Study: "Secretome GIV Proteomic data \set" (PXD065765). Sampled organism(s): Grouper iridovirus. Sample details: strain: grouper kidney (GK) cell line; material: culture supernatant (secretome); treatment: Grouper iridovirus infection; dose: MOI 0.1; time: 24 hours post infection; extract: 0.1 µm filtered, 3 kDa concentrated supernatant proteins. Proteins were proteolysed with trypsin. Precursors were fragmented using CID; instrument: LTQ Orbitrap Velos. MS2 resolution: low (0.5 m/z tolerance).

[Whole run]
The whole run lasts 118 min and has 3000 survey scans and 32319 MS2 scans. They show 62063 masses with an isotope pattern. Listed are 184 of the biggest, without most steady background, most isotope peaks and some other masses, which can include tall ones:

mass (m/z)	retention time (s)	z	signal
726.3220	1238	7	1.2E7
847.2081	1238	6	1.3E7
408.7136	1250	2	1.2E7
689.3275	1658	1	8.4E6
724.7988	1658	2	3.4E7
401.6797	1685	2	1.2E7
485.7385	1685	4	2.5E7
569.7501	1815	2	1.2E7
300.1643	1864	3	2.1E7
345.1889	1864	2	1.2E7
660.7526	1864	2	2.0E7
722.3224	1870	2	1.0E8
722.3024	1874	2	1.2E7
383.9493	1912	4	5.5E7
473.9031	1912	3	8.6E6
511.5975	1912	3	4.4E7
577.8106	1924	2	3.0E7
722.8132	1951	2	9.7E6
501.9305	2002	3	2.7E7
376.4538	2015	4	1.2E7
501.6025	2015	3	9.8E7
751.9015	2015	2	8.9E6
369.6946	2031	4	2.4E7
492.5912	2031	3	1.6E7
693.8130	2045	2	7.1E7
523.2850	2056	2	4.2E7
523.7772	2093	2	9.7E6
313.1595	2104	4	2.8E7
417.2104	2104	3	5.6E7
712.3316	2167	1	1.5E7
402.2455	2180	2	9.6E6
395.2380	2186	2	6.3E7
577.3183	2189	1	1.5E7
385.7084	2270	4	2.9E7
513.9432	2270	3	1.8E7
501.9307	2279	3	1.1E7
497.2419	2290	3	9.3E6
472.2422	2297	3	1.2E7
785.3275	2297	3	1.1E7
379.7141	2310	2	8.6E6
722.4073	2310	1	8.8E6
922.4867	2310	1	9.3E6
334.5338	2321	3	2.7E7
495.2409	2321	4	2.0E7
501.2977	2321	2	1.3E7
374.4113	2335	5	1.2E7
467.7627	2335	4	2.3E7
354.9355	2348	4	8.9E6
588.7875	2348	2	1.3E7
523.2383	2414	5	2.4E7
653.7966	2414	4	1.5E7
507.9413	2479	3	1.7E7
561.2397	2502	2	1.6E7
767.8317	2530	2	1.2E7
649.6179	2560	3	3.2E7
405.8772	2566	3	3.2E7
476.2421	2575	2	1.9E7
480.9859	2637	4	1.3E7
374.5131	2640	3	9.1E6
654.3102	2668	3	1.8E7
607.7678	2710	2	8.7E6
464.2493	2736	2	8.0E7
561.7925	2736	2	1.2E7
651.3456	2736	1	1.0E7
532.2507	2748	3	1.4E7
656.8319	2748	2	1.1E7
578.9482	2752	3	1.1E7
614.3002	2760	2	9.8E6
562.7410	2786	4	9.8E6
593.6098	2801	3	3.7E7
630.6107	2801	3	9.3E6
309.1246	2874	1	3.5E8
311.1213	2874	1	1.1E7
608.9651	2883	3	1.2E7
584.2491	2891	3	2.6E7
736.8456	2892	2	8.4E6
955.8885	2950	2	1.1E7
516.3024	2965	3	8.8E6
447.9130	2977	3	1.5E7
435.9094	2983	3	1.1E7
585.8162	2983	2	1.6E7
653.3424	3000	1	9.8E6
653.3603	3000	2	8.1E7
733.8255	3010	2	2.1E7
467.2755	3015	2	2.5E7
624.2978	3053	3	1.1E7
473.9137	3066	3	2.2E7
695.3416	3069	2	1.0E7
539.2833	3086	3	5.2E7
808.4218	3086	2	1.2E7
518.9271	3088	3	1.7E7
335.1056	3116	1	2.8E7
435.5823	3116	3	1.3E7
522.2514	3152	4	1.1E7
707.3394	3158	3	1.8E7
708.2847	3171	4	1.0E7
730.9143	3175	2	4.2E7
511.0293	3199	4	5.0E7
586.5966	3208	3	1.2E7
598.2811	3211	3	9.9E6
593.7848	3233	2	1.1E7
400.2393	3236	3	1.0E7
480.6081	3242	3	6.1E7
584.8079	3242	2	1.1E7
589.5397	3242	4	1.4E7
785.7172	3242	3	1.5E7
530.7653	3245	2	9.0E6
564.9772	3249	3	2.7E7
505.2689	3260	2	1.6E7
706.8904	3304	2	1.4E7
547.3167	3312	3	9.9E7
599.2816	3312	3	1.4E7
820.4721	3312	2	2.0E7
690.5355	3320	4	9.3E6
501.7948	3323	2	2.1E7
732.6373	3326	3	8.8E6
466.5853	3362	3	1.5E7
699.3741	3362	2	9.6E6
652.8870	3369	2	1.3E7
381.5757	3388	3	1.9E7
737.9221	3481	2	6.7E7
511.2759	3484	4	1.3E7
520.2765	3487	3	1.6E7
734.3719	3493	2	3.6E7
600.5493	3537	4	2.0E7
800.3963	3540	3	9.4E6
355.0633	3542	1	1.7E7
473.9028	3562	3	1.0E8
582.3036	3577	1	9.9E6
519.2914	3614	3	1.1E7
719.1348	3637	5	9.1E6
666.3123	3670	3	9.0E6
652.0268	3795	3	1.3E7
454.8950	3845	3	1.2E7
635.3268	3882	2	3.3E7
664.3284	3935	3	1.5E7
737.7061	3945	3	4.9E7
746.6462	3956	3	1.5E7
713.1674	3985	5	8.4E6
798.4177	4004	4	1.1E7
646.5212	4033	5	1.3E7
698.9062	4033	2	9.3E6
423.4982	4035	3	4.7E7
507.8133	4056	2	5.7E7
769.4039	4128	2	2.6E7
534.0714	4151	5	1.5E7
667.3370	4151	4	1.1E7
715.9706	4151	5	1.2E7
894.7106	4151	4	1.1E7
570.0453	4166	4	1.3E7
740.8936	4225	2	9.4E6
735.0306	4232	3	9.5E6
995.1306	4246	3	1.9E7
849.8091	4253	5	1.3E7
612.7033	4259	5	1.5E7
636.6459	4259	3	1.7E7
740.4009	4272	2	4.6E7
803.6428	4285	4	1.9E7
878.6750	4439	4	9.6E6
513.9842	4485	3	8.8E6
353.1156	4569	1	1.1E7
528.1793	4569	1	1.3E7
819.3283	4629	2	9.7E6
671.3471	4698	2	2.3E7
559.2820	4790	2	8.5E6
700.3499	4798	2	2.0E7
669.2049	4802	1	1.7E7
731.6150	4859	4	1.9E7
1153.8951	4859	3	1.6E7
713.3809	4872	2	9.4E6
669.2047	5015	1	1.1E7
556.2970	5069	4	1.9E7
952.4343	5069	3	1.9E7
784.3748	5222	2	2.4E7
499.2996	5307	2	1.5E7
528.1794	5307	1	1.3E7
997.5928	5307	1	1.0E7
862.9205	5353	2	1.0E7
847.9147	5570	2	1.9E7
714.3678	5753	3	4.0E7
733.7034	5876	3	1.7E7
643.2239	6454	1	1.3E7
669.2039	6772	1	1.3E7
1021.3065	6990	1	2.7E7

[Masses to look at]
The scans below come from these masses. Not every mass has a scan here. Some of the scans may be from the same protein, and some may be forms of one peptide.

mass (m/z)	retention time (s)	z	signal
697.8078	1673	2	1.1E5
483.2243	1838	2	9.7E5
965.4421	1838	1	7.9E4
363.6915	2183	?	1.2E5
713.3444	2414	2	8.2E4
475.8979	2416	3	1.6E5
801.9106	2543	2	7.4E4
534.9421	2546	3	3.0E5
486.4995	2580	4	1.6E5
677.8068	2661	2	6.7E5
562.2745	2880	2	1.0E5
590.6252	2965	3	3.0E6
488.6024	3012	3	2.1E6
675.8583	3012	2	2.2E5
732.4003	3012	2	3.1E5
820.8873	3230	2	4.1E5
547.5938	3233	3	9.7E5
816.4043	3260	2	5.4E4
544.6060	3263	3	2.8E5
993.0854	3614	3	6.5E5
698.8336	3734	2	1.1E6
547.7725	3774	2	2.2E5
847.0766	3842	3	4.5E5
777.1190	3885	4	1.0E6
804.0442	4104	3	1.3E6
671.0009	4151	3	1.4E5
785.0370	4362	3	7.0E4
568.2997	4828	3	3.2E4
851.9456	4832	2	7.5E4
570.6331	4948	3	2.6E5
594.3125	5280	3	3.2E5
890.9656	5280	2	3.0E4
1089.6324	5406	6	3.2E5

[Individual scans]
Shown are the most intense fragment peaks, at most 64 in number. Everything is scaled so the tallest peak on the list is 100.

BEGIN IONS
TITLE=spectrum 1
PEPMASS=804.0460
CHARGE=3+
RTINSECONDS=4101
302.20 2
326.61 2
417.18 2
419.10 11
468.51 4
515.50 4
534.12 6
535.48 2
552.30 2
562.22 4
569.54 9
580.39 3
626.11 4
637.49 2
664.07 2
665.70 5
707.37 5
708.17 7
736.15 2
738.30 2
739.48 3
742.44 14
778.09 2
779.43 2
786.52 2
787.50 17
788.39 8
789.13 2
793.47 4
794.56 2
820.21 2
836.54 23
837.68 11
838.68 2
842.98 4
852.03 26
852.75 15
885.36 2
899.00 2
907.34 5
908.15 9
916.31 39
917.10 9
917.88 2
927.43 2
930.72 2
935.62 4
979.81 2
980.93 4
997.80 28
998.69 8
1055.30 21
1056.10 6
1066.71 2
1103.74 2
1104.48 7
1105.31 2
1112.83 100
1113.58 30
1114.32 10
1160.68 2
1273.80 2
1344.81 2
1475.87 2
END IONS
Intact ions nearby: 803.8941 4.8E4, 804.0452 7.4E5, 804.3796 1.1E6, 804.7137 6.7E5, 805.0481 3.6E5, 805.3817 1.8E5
Annotated peaks: 515.50: y5, 739.48: y7, 419.10: y8²⁺, 935.62: y9, 468.51: y9²⁺, 1066.71: y10, 534.12: y10²⁺, 569.54: y11²⁺, 626.11: y12²⁺, 787.50: y14²⁺, 852.03: y15²⁺, 916.31: y16²⁺, 997.80: y17²⁺, 665.70: y17³⁺, 1055.30: y18²⁺, 1112.83: y19²⁺, 742.44: y19³⁺, 302.20: b3, 417.18: b4, 580.39: b5, 1160.68: b9, 637.49: b10²⁺, 1344.81: b11, 836.54: y8 or b14²⁺
Putative IDs:
- SVDDYQEC[+57.0215]YLAMVPSHAVVAR, secure, 99%

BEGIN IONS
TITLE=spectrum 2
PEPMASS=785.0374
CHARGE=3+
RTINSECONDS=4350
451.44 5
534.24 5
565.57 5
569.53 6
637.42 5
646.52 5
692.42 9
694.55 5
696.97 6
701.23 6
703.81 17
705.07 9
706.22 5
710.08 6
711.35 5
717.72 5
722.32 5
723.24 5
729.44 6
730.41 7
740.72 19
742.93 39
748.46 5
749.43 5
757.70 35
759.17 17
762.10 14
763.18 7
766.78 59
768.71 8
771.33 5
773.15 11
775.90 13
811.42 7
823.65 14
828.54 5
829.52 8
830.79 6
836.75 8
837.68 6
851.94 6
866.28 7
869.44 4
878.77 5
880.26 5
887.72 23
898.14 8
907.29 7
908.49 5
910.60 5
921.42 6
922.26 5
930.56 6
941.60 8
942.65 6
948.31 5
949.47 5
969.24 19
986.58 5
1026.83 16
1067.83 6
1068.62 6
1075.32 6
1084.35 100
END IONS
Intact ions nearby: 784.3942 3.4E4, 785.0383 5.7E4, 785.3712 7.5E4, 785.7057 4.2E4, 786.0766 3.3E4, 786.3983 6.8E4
Against scan 1, this peptide measures about 57.03 Da lighter. Moved by the same mass, divided by the ion's charge: scan 1's y15²⁺ to 823.65, y16²⁺ to 887.72, y17²⁺ to 969.24, y18²⁺ to 1026.83, y19²⁺ to 1084.35.
Annotated peaks: 823.65: y15²⁺, 887.72: y16²⁺, 969.24: y17²⁺, 1026.83: y18²⁺, 1084.35: y19²⁺, 759.17: y14²⁺ or b13²⁺
Putative IDs:
- SVDDYQECYLAMVPSHAVVAR, favoured, 75%

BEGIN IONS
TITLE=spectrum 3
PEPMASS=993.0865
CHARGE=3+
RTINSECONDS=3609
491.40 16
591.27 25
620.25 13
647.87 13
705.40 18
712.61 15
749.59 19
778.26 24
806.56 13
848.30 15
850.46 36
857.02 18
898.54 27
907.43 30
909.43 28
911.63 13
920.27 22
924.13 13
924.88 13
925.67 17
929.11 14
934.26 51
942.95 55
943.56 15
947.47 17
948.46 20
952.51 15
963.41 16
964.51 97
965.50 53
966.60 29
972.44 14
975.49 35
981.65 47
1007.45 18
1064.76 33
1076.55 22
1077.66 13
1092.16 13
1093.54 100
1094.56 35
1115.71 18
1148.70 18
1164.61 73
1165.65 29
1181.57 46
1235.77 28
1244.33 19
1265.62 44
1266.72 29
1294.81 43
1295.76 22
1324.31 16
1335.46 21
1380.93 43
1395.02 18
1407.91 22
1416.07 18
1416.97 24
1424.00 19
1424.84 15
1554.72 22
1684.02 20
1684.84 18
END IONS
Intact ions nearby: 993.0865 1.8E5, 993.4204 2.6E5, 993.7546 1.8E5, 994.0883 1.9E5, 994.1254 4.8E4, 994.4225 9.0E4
Annotated peaks: 491.40: y4, 620.25: y5, 850.46: y7, 964.51: y8, 1093.54: y9, 1164.61: y10, 1265.62: y11, 1554.72: y13, 778.26: y13²⁺, 963.41: y17²⁺, 705.40: b5, 909.43: b7, 1181.57: b11, 591.27: b11²⁺, 1294.81: b12, 647.87: b12²⁺, 712.61: b13²⁺, 857.02: b15²⁺, 907.43: b16²⁺, 942.95: b17²⁺, 1007.45: b18²⁺, 1064.76: b19²⁺, 1244.33: b22²⁺, 1324.31: b23²⁺, 1380.93: b24²⁺, 1416.07: b25²⁺, 947.47: y8-NH3, 1076.55: y9-NH3, 898.54: b16-H2O²⁺, 965.50: y8 13C, 1077.66: y9-NH3 13C, 1094.56: y9 13C, 1165.65: y10 13C, 1266.72: y11 13C, 1295.76: b12 13C
Putative IDs:
- C[+57.0215]DRWSGFSGGAIEC[+57.0215]ETAENTEEC[+57.0215]IAK, secure, 99%

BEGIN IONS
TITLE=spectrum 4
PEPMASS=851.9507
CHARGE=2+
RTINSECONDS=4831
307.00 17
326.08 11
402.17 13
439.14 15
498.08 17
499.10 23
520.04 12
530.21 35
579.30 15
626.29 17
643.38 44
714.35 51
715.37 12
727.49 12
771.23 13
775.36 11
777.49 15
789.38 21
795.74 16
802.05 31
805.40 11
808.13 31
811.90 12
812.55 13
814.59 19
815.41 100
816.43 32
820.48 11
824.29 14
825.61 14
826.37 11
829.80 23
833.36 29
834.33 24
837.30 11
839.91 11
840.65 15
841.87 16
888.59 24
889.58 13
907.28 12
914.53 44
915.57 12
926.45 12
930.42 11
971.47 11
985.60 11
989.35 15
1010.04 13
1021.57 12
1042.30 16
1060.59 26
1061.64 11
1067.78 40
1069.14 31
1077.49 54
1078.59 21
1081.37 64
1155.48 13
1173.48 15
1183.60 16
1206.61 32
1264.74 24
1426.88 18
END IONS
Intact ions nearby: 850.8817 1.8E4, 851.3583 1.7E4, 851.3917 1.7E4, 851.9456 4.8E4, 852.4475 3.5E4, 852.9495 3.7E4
Annotated peaks: 402.17: y3, 530.21: y4, 643.38: y5, 714.35: y6, 815.41: y7, 914.53: y8, 1077.49: y9, 1206.61: y10, 1426.88: y12, 626.29: b5, 789.38: b6, 888.59: b7, 989.35: b8, 1060.59: b9, 1173.48: b10, 771.23: b6-H2O, 971.47: b8-H2O, 1155.48: b10-H2O, 715.37: y6 13C, 816.43: y7 13C, 889.58: b7 13C, 915.57: y8 13C, 1061.64: b9 13C, 1078.59: y9 13C
Putative IDs:
- YLGYEYVTALQNLR, secure, 99%

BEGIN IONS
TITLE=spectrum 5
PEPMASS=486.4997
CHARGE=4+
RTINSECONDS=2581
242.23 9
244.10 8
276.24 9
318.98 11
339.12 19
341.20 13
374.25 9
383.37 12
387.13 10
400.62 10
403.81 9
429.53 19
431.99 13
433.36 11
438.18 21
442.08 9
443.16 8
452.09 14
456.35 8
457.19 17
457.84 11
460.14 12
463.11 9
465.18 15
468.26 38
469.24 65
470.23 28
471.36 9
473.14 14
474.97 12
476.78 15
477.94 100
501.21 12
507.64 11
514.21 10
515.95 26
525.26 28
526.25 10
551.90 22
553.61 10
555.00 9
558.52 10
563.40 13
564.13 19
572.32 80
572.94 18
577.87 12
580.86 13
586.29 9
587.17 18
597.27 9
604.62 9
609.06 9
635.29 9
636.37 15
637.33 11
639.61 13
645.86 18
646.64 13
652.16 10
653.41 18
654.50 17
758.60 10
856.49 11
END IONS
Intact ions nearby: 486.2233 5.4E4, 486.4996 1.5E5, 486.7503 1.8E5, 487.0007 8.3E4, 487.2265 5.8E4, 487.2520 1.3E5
Annotated peaks: 341.20: y3, 438.18: y4, 525.26: y5, 653.41: y6, 457.19: y8²⁺, 652.16: y11²⁺, 452.09: b8²⁺, 515.95: b9²⁺, 572.32: b10²⁺, 645.86: b11²⁺
Putative IDs:
- GKDKPDNFQLFQSPHGK, secure, 99%

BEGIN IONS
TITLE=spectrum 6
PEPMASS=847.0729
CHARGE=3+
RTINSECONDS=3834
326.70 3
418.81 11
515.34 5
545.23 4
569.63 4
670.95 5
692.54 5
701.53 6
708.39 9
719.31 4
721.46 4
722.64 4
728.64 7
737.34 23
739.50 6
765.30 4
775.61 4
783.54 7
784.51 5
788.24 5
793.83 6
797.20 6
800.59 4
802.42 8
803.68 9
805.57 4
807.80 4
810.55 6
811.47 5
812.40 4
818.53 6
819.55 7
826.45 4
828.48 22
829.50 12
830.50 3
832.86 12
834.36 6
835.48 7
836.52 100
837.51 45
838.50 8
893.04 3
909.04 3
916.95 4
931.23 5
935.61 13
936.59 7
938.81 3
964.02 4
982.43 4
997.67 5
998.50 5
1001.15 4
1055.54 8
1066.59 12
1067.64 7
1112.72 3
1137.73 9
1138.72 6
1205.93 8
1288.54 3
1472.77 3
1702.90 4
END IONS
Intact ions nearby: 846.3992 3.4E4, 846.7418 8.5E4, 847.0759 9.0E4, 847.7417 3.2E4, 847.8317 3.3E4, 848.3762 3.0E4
Annotated peaks: 515.34: y5, 739.50: y7, 836.52: y8, 935.61: y9, 1066.59: y10, 1137.73: y11, 997.67: y17²⁺, 1112.72: y19²⁺, 1205.93: y21²⁺, 545.23: b5, 708.39: b6, 1288.54: b10, 701.53: b11²⁺, 1472.77: b12, 802.42: b13²⁺, 721.46: y7-H2O, 418.81: b7²⁺ or y8²⁺, 837.51: y8 13C, 936.59: y9 13C, 1067.64: y10 13C, 1138.72: y11 13C
Putative IDs:
- KSVDDYQEC[+57.0215]YLAMVPSHAVVAR with an M+1 precursor, uncertain, 60%
- KSVDDYQ[+0.9840]EC[+57.0215]YLAMVPSHAVVAR, outside chance, 15%

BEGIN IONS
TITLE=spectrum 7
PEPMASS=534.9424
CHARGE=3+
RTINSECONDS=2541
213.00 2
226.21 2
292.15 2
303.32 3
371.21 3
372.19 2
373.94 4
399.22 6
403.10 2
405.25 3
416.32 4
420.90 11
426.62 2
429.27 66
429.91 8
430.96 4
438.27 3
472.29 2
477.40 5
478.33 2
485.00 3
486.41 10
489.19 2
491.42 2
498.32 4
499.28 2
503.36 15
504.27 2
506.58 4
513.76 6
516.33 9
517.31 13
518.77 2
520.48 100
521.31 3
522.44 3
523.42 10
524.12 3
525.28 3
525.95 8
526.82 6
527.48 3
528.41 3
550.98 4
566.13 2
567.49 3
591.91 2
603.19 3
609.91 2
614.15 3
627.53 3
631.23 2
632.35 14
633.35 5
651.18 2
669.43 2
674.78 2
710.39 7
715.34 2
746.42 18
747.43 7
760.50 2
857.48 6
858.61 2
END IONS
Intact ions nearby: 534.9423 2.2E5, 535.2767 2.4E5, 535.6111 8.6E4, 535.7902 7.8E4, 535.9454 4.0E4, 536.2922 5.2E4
Annotated peaks: 303.32: y2, 416.32: y3, 503.36: y4, 632.35: y5, 857.48: y7, 429.27: y7²⁺, 591.91: y10²⁺, 746.42: b6, 486.41: b8²⁺, 550.98: b9²⁺, 516.33: b4-H2O, 517.31: b4-NH3, 504.27: y4 13C, 633.35: y5 13C, 747.43: b6 13C, 858.61: y7 13C
Putative IDs:
- YKELPDPQESIQR, secure, 99%

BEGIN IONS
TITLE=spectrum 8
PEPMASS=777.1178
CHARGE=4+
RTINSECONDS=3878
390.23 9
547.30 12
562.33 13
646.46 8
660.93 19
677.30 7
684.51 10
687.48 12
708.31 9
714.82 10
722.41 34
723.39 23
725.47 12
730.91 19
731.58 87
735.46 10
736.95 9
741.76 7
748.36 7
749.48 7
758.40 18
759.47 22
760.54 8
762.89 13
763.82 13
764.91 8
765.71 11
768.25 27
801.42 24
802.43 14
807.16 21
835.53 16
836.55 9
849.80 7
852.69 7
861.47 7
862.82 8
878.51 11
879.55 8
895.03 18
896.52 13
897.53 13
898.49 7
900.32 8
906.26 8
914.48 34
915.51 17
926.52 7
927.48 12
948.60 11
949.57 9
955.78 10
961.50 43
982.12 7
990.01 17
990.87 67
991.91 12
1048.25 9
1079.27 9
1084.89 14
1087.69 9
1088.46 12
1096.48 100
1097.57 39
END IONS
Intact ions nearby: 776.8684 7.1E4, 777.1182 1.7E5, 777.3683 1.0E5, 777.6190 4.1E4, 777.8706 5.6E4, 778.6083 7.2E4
Annotated peaks: 390.23: y3, 562.33: y5, 722.41: y6, 835.53: y7, 948.60: y8, 990.87: y16²⁺, 1048.25: y17²⁺, 1096.48: y18²⁺, 731.58: y18³⁺, 961.50: y24³⁺, 687.48: b6, 801.42: b7, 914.48: b8, 677.30: b17³⁺, 982.12: y16-H2O²⁺, 896.52: b8-H2O, 802.43: b7 13C, 836.55: y7 13C, 915.51: b8 13C
Putative IDs:
- HSTVFDNLPNPEDRKN[+0.9840]YELLC[+57.0215]GDNTR, uncertain, 45%
- HSTVFDNLPN[+0.9840]PEDRKNYELLC[+57.0215]GDNTR, outside chance, 20%
- HSTVFDNLPNPEDRKNYELLC[+57.0215]GDNTR with an M+1 precursor, outside chance, 20%

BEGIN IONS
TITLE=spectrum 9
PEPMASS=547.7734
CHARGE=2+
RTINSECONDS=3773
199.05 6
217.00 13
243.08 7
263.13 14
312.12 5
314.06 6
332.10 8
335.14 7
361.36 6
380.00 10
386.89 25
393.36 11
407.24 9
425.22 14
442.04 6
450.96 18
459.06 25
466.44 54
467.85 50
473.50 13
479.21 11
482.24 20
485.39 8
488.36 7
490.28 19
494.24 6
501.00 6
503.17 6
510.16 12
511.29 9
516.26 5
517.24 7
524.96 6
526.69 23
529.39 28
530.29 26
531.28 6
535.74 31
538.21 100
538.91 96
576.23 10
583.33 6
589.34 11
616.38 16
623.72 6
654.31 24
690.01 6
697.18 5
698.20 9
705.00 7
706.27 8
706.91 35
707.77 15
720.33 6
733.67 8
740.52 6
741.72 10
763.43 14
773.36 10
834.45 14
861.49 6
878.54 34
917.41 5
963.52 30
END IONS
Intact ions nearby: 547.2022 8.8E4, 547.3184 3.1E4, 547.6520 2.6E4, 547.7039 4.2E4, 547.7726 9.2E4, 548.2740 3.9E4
Annotated peaks: 488.36: y4, 616.38: y5, 763.43: y6, 878.54: y7, 490.28: y8²⁺, 217.00: b2, 332.10: b3, 479.21: b4, 720.33: b6, 834.45: b7, 963.52: b8, 243.08: y2-H2O, 861.49: y7-NH3, 199.05: b2-H2O, 314.06: b3-H2O, 589.34: b5-H2O, 538.91: prec-H2O²⁺
Putative IDs:
- DTDFKLNEL, secure, 99%

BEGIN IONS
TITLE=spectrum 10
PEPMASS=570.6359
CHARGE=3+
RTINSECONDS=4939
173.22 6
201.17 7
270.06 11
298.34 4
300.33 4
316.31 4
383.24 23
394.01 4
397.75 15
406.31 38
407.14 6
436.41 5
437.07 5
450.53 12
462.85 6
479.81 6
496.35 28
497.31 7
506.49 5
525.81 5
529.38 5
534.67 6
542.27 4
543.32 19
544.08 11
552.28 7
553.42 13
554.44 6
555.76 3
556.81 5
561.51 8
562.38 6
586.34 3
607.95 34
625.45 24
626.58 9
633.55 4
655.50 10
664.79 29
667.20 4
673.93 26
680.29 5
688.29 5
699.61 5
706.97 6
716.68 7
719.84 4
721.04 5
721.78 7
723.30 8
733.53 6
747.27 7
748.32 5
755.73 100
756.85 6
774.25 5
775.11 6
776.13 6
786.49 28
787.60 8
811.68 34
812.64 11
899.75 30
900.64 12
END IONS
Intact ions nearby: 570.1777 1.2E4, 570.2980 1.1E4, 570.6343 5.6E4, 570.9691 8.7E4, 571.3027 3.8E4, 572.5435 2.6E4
Annotated peaks: 270.06: y2, 383.24: y3, 496.35: y4, 625.45: y5, 811.68: y6, 406.31: y6²⁺, 462.85: y7²⁺, 755.73: y13²⁺, 201.17: b2, 786.49: b8, 450.53: b9²⁺, 543.32: b10²⁺, 607.95: b11²⁺, 664.79: b12²⁺, 721.04: b13²⁺, 655.50: b12-H2O²⁺, 173.22: a2, 497.31: y4 13C, 626.58: y5 13C, 787.60: b8 13C, 812.64: y6 13C
Putative IDs:
- TVGGKEDVIWELLNH, secure, 99%

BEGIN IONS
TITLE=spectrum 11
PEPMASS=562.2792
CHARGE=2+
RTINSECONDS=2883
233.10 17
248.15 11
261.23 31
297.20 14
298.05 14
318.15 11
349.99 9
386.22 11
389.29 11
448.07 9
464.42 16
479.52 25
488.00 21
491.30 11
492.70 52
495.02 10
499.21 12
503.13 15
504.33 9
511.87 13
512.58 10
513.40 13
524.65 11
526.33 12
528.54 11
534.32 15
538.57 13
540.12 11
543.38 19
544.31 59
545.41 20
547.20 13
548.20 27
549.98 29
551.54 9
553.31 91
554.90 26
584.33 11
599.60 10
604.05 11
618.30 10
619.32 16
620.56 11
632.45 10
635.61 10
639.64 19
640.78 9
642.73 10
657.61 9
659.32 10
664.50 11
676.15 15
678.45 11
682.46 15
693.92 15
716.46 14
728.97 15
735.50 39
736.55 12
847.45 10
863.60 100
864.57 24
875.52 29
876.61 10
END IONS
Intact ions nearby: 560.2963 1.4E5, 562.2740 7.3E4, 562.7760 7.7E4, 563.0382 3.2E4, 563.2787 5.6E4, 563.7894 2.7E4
Annotated peaks: 464.42: y4, 678.45: y6, 735.50: y7, 863.60: y9, 261.23: b2, 318.15: b3, 389.29: b4, 543.38: b6-H2O, 233.10: a2, 553.31: prec-H2O²⁺, 736.55: y7 13C, 864.57: y9 13C
Putative IDs:
- MEGAGDVAFVK, probable, 95%

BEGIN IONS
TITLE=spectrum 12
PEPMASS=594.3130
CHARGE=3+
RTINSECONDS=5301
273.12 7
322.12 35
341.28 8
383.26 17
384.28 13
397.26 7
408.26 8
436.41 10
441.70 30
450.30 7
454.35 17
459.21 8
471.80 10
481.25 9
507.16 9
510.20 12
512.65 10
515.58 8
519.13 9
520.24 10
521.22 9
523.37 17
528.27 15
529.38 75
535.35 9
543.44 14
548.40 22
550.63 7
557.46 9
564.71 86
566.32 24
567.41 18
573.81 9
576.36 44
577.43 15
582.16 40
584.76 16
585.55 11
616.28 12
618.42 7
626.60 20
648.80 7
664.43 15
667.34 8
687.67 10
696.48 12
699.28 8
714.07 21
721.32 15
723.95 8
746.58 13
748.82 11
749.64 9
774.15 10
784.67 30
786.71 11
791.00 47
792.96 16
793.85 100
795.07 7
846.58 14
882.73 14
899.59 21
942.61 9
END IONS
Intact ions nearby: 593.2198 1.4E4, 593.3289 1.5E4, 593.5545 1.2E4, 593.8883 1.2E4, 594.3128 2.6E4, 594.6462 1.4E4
Against scan 10, this peptide measures about 71.03 Da heavier. The peaks in common include that scan's b9²⁺, b10²⁺, b12²⁺ and b13²⁺. Shifted by that mass, divided by the ion's charge: scan 10's y2 to 341.28 (y3 here), y3 to 454.35 (y4 here), y5 to 696.48 (y6 here), y13²⁺ to 791.00 (y14²⁺ here).
Annotated peaks: 341.28: y3, 454.35: y4, 696.48: y6, 791.00: y14²⁺, 899.59: b9, 450.30: b9²⁺, 543.44: b10²⁺, 664.43: b12²⁺, 721.32: b13²⁺, 846.58: b15²⁺, 564.71: b15³⁺
Putative IDs:
- TVGGKEDVIWELLNHA, secure, 99%

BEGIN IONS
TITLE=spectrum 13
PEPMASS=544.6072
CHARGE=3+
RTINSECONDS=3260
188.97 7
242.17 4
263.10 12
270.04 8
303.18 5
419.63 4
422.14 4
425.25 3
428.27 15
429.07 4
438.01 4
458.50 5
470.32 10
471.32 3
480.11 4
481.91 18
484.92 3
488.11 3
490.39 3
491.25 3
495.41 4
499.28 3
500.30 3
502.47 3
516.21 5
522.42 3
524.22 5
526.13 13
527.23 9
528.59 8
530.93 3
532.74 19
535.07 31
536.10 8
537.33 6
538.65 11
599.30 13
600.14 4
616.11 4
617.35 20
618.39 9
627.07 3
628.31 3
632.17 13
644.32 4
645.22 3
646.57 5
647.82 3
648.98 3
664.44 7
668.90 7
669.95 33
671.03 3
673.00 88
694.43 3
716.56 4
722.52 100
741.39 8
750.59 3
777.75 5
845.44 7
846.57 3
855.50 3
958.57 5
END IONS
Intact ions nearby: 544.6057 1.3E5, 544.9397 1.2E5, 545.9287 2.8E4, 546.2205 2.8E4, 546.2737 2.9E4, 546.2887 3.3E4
Annotated peaks: 303.18: y2, 644.32: y5, 855.50: y7, 428.27: y7²⁺, 484.92: y8²⁺, 599.30: y10²⁺, 673.00: y11²⁺, 722.52: y12²⁺, 481.91: y12³⁺, 188.97: b2, 741.39: y6-NH3, 532.74: y9-H2O²⁺, 270.04: b3-H2O, 538.65: prec-H2O³⁺
Putative IDs:
- STVFDNLPNPEDRK, secure, 99%

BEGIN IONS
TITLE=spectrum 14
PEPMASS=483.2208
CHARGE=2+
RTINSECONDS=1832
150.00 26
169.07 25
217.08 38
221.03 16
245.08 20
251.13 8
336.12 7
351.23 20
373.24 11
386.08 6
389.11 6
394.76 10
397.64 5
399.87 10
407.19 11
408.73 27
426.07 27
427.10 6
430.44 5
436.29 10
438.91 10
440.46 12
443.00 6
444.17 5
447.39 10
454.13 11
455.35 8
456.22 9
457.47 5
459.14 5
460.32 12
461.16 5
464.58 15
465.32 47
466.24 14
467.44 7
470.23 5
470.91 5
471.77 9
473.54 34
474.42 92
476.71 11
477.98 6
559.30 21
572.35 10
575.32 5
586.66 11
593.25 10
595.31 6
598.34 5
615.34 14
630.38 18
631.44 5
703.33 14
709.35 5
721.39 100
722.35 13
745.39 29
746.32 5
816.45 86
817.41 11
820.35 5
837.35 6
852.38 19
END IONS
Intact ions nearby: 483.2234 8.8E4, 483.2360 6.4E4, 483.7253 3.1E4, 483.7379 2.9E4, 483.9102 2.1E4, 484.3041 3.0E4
Annotated peaks: 150.00: y1, 221.03: y2, 336.12: y3, 407.19: y4, 593.25: y6, 721.39: y7, 852.38: y8, 245.08: b2, 373.24: b3, 559.30: b5, 630.38: b6, 745.39: b7, 816.45: b8, 408.73: b8²⁺, 389.11: y4-H2O, 575.32: y6-H2O, 703.33: y7-H2O, 217.08: a2, 474.42: prec-H2O²⁺, 631.44: b6 13C, 722.35: y7 13C, 746.32: b7 13C, 817.41: b8 13C
Putative IDs:
- IMKGEADAM, probable, 90%

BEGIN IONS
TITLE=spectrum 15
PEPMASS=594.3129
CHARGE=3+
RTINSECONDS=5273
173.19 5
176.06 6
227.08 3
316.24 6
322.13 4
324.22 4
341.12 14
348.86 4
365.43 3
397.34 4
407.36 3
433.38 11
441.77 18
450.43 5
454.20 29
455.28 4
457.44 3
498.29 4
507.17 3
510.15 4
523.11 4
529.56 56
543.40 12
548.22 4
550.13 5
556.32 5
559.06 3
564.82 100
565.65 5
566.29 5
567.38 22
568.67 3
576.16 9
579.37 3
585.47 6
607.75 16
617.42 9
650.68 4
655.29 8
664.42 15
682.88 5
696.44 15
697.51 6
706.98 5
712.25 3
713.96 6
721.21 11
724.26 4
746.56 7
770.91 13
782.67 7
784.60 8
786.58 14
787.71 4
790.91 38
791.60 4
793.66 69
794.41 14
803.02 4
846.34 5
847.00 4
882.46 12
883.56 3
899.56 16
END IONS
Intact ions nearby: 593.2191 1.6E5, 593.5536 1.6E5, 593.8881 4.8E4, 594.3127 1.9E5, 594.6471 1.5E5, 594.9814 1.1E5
Same precursor as scan 12 and at about the same time. Shared peaks include that scan's b10²⁺, b12²⁺, b13²⁺, b15³⁺, y3, y4, y6 and y14²⁺.
Annotated peaks: 227.08: y2, 341.12: y3, 454.20: y4, 567.38: y5, 696.44: y6, 882.46: y7, 498.29: y8²⁺, 790.91: y14²⁺, 786.58: b8, 899.56: b9, 450.43: b9²⁺, 543.40: b10²⁺, 607.75: b11²⁺, 664.42: b12²⁺, 721.21: b13²⁺, 564.82: b15³⁺, 324.22: y3-NH3, 655.29: b12-H2O²⁺, 173.19: a2, 455.28: y4 13C, 697.51: y6 13C, 787.71: b8 13C, 883.56: y7 13C
Putative IDs:
- TVGGKEDVIWELLNHA, secure, 99%

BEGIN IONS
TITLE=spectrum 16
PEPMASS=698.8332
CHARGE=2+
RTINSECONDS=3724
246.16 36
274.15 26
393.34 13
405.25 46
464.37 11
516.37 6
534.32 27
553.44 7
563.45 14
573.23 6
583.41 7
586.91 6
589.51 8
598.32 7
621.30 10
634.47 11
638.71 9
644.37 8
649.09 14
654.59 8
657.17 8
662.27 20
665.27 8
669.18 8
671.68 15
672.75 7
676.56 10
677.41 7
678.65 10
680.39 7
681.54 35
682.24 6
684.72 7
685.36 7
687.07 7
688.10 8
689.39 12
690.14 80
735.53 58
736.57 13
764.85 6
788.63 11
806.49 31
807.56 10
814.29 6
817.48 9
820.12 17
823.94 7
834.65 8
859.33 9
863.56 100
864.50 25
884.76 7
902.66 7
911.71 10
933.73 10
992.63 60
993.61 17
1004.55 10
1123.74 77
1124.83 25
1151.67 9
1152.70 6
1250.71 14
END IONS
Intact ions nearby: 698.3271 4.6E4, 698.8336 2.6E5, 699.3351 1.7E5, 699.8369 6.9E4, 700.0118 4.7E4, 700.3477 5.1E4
Relative to scan 11, this peptide measures about 273.11 Da heavier. The peaks in common include that scan's y4, y7 and y9. Shifted by that mass: scan 11's b2 to 534.32 (b4 here), b4 to 662.27 (b6 here).
Annotated peaks: 393.34: y3, 464.37: y4, 563.45: y5, 735.53: y7, 806.49: y8, 863.56: y9, 992.63: y10, 1123.74: y11, 274.15: b2, 405.25: b3, 534.32: b4, 662.27: b6, 1004.55: b10, 1151.67: b11, 1250.71: b12, 553.44: y11-H2O²⁺, 516.37: b4-H2O, 573.23: b5-H2O, 644.37: b6-H2O, 246.16: a2 or y2, 690.14: prec-H2O²⁺, 736.57: y7 13C, 807.56: y8 13C, 864.50: y9 13C, 993.61: y10 13C, 1124.83: y11 13C, 1152.70: b11 13C
Putative IDs:
- C[+57.0215]LMEGAGDVAFVK, secure, 99%

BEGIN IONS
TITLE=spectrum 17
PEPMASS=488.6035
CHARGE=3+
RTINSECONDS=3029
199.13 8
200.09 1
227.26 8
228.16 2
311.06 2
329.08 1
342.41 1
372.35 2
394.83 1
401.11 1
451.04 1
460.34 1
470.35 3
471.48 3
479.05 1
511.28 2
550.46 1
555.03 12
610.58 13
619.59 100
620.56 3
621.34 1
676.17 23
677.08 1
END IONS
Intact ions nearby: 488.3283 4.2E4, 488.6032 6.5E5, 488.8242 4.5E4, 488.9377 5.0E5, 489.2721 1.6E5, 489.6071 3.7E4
Annotated peaks: 511.28: y9²⁺, 555.03: y10²⁺, 619.59: y11²⁺, 676.17: y12²⁺, 227.26: b2, 610.58: y11-H2O²⁺, 199.13: a2
Putative IDs:
- ILESGPFVSC[+57.0215]VKK, probable, 90%

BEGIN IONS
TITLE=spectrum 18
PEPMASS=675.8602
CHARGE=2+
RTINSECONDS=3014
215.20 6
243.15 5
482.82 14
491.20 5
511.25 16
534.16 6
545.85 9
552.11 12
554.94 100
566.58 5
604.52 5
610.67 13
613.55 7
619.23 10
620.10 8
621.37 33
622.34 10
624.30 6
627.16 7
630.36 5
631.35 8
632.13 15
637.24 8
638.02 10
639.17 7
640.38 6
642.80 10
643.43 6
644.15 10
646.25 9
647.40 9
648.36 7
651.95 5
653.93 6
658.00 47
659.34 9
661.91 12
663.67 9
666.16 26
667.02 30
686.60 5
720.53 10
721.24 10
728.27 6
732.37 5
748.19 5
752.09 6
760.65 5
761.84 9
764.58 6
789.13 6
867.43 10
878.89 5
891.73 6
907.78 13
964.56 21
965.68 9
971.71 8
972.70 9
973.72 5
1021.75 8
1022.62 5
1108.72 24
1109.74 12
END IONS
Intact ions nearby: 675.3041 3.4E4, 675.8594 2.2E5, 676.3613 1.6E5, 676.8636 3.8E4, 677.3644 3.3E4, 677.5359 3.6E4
Annotated peaks: 534.16: y4, 621.37: y5, 720.53: y6, 867.43: y7, 964.56: y8, 482.82: y8²⁺, 1021.75: y9, 511.25: y9²⁺, 1108.72: y10, 554.94: y10²⁺, 243.15: b2, 631.35: b6, 215.20: a2, 667.02: prec-H2O²⁺, 622.34: y5 13C, 965.68: y8 13C, 1022.62: y9 13C, 1109.74: y10 13C
Putative IDs:
- LESGPFVSC[+57.0215]VKK, secure, 99%

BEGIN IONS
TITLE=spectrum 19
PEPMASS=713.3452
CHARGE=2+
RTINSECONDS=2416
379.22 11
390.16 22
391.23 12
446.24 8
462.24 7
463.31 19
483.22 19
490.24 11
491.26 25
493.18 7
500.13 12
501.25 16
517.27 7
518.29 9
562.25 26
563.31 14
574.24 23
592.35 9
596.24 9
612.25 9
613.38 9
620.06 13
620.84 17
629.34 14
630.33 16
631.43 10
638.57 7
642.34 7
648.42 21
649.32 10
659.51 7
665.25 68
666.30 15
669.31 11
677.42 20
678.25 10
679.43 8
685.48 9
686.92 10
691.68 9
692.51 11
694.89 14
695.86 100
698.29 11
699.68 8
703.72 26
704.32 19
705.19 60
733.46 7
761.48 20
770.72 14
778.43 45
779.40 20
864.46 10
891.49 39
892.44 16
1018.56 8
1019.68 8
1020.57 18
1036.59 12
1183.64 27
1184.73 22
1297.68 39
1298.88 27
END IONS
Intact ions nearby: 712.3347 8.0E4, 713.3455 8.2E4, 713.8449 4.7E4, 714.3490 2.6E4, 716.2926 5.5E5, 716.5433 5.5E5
Annotated peaks: 562.25: y5, 665.25: y6, 778.43: y7, 891.49: y8, 446.24: y8²⁺, 1020.57: y9, 1183.64: y10, 592.35: y10²⁺, 1297.68: y11, 648.42: b5, 761.48: b6, 864.46: b7, 1036.59: b9, 517.27: b4-H2O, 518.29: b4-NH3, 630.33: b5-H2O, 1018.56: b9-H2O, 733.46: a6, 390.16: y3 or y7²⁺, 704.32: prec-H2O²⁺, 649.32: b5 13C, 666.30: y6 13C, 779.40: y7 13C, 892.44: y8 13C, 1184.73: y10 13C
Putative IDs:
- KNYELLCGDNTR, secure, 99%

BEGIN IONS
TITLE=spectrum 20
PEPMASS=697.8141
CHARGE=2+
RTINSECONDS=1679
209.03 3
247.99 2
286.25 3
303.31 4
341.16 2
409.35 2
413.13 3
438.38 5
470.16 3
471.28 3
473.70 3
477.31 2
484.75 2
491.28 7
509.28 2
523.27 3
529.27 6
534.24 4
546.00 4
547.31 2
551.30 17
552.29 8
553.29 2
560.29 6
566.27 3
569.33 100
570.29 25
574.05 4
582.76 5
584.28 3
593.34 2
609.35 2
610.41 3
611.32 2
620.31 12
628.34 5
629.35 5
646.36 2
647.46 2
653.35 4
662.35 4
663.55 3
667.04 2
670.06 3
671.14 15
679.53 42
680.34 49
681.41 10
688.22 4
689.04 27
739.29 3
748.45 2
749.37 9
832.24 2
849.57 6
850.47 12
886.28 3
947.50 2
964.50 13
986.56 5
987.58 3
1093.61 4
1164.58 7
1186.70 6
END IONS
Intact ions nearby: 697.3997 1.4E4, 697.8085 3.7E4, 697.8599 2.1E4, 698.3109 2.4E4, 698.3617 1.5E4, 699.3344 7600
Relative to scan 3, the neutral mass is about 1582.62 Da lighter. Recurring here: scan 3's y4, y5, y7, y8, y9 and y10.
Annotated peaks: 491.28: y4, 620.31: y5, 749.37: y6, 850.47: y7, 964.50: y8, 1093.61: y9, 547.31: y9²⁺, 1164.58: y10, 582.76: y10²⁺, 646.36: b6, 947.50: y8-NH3, 413.13: b4-H2O, 628.34: b6-H2O, 629.35: b6-NH3, 886.28: b8-H2O, 689.04: prec-H2O²⁺
Putative IDs:
- ETAENTEEC[+57.0215]IAK, secure, 99%

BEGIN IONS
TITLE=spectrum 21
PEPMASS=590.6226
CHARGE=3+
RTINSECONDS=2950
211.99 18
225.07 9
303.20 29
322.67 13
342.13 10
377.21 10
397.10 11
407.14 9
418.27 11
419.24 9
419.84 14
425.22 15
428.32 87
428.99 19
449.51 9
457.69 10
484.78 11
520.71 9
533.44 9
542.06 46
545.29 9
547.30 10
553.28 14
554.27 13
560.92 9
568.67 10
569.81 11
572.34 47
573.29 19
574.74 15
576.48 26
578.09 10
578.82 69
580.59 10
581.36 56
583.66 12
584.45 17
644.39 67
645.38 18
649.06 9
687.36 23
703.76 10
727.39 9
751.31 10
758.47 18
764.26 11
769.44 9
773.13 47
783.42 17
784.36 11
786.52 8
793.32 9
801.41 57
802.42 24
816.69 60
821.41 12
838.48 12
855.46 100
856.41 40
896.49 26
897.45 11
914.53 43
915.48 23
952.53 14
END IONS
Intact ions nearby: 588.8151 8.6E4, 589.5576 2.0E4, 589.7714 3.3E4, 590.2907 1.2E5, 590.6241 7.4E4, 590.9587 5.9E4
Annotated peaks: 303.20: y2, 418.27: y3, 547.30: y4, 644.39: y5, 322.67: y5²⁺, 758.47: y6, 855.46: y7, 428.32: y7²⁺, 484.78: y8²⁺, 542.06: y9²⁺, 773.13: y13²⁺, 816.69: y14²⁺, 225.07: b2, 425.22: b4, 572.34: b5, 687.36: b6, 801.41: b7, 914.53: b8, 457.69: b8²⁺, 783.42: b7-H2O, 896.49: b8-H2O, 584.45: prec-H2O³⁺, 573.29: b5 13C, 645.38: y5 13C, 784.36: b7-H2O 13C, 802.42: b7 13C, 856.41: y7 13C, 897.45: b8-H2O 13C, 915.48: b8 13C
Putative IDs:
- HSTVFDNLPNPEDRK with an M+1 precursor, favoured, 70%
- HSTVFDN[+0.9840]LPNPEDRK, outside chance, 15%

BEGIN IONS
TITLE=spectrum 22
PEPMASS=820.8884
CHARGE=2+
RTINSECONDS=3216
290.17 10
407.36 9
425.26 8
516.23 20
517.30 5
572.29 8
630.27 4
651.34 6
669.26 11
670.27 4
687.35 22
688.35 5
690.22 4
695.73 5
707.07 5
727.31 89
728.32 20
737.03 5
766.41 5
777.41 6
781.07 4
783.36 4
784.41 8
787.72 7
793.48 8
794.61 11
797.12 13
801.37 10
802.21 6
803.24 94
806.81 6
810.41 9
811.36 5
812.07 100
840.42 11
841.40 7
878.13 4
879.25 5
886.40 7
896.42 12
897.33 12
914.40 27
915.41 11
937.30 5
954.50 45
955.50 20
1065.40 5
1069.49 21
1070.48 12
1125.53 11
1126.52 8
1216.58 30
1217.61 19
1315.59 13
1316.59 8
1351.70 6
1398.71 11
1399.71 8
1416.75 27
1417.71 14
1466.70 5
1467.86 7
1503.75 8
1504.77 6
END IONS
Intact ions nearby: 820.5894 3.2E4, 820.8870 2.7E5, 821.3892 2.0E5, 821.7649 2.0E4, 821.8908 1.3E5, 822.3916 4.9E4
Annotated peaks: 290.17: y2, 516.23: y4, 630.27: y5, 727.31: y6, 840.42: y7, 954.50: y8, 1069.49: y9, 1216.58: y10, 1315.59: y11, 1416.75: y12, 1503.75: y13, 425.26: b4, 572.29: b5, 687.35: b6, 801.37: b7, 914.40: b8, 1125.53: b10, 1351.70: b12, 1466.70: b13, 1398.71: y12-H2O, 669.26: b6-H2O, 783.36: b7-H2O, 784.41: b7-NH3, 896.42: b8-H2O, 886.40: a8, 812.07: prec-H2O²⁺, 517.30: y4 13C, 688.35: b6 13C, 728.32: y6 13C, 802.21: b7 13C, 841.40: y7 13C, 915.41: b8 13C, 955.50: y8 13C, 1070.48: y9 13C, 1126.52: b10 13C, 1217.61: y10 13C, 1316.59: y11 13C, 1399.71: y12-H2O 13C, 1417.71: y12 13C, 1504.77: y13 13C
Putative IDs:
- HSTVFDNLPNPEDR, secure, 99%

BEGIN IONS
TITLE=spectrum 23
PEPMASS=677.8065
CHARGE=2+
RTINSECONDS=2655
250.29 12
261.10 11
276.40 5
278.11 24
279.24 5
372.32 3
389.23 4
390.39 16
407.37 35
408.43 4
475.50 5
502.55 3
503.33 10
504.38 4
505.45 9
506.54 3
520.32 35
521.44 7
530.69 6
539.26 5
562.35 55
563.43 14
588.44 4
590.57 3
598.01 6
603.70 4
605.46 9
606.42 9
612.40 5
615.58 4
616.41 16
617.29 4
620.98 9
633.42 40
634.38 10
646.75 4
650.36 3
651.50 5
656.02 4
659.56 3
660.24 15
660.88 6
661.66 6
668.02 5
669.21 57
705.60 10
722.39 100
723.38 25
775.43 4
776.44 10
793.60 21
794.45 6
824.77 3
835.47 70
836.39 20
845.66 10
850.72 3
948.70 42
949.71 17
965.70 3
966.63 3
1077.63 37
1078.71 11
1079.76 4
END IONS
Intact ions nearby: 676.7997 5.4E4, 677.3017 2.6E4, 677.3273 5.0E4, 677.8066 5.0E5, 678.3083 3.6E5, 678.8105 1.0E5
Annotated peaks: 276.40: y2, 390.39: y3, 505.45: y4, 562.35: y5, 722.39: y6, 835.47: y7, 948.70: y8, 1077.63: y9, 620.98: y10²⁺, 278.11: b2, 407.37: b3, 520.32: b4, 633.42: b5, 372.32: y3-H2O, 261.10: b2-NH3, 389.23: b3-H2O, 503.33: b4-NH3, 616.41: b5-NH3, 775.43: b6-H2O, 776.44: b6-NH3, 250.29: a2, 605.46: a5, 669.21: prec-H2O²⁺, 408.43: b3 13C, 504.38: b4-NH3 13C, 506.54: y4 13C, 521.44: b4 13C, 563.43: y5 13C, 617.29: b5-NH3 13C, 634.38: b5 13C, 723.38: y6 13C, 836.39: y7 13C, 949.71: y8 13C, 1078.71: y9 13C
Putative IDs:
- NYELLC[+57.0215]GDNTR, secure, 99%

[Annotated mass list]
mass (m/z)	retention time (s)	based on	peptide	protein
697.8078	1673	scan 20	ETAENTEEC[+57.0215]IAK	TF of Bos taurus, a contaminant
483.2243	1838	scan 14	IMKGEADAM	TF of Bos taurus, a contaminant
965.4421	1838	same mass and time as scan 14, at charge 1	IMKGEADAM	TF of Bos taurus, a contaminant
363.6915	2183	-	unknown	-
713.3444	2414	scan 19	KNYELLCGDNTR	TF of Bos taurus, a contaminant
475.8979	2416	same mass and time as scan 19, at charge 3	KNYELLCGDNTR	TF of Bos taurus, a contaminant
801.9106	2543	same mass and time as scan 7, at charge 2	YKELPDPQESIQR	TF of Bos taurus, a contaminant
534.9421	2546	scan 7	YKELPDPQESIQR	TF of Bos taurus, a contaminant
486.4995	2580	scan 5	GKDKPDNFQLFQSPHGK	TF of Bos taurus, a contaminant
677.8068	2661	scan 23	NYELLC[+57.0215]GDNTR	TF of Bos taurus, a contaminant
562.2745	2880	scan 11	MEGAGDVAFVK	TF of Bos taurus, a contaminant
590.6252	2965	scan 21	HSTVFDNLPNPEDRK with an M+1 precursor (uncertain)	TF of Bos taurus, a contaminant
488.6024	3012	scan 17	ILESGPFVSC[+57.0215]VKK	TF of Bos taurus, a contaminant
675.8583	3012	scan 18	LESGPFVSC[+57.0215]VKK	TF of Bos taurus, a contaminant
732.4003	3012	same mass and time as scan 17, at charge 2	ILESGPFVSC[+57.0215]VKK	TF of Bos taurus, a contaminant
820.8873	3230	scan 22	HSTVFDNLPNPEDR	TF of Bos taurus, a contaminant
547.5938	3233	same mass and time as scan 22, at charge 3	HSTVFDNLPNPEDR	TF of Bos taurus, a contaminant
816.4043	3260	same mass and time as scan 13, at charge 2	STVFDNLPNPEDRK	TF of Bos taurus, a contaminant
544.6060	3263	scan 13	STVFDNLPNPEDRK	TF of Bos taurus, a contaminant
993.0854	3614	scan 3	C[+57.0215]DRWSGFSGGAIEC[+57.0215]ETAENTEEC[+57.0215]IAK	TF of Bos taurus, a contaminant
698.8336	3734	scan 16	C[+57.0215]LMEGAGDVAFVK	TF of Bos taurus, a contaminant
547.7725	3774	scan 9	DTDFKLNEL	TF of Bos taurus, a contaminant
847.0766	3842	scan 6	KSVDDYQEC[+57.0215]YLAMVPSHAVVAR with an M+1 precursor (uncertain)	TF of Bos taurus, a contaminant, if the peptide is right
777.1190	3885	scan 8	HSTVFDNLPNPEDRKN[+0.9840]YELLC[+57.0215]GDNTR (modification uncertain)	TF of Bos taurus, a contaminant
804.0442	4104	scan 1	SVDDYQEC[+57.0215]YLAMVPSHAVVAR	TF of Bos taurus, a contaminant
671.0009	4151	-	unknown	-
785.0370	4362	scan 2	SVDDYQECYLAMVPSHAVVAR (uncertain)	TF of Bos taurus, a contaminant, if the peptide is right
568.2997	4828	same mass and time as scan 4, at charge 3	YLGYEYVTALQNLR	TF of Bos taurus, a contaminant
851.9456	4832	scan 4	YLGYEYVTALQNLR	TF of Bos taurus, a contaminant
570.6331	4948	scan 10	TVGGKEDVIWELLNH	TF of Bos taurus, a contaminant
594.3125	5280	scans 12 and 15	TVGGKEDVIWELLNHA	TF of Bos taurus, a contaminant
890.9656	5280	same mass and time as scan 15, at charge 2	TVGGKEDVIWELLNHA	TF of Bos taurus, a contaminant
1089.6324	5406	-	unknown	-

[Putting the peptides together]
- Scans 1, 3, 4, 5, 7, 8, 9, 10, 11, 12, 13, 14, 15, 16, 17, 18, 19, 20, 21, 22 and 23: 20 peptides of Serotransferrin (TF, Q29443, Bos taurus), a common contaminant. These scans cover residues 48-60, 122-130, 154-166, 217-255, 257-293, 298-314, 337-350 and 377-411 of its 704 residues. Scans 2 and 6 may belong here too.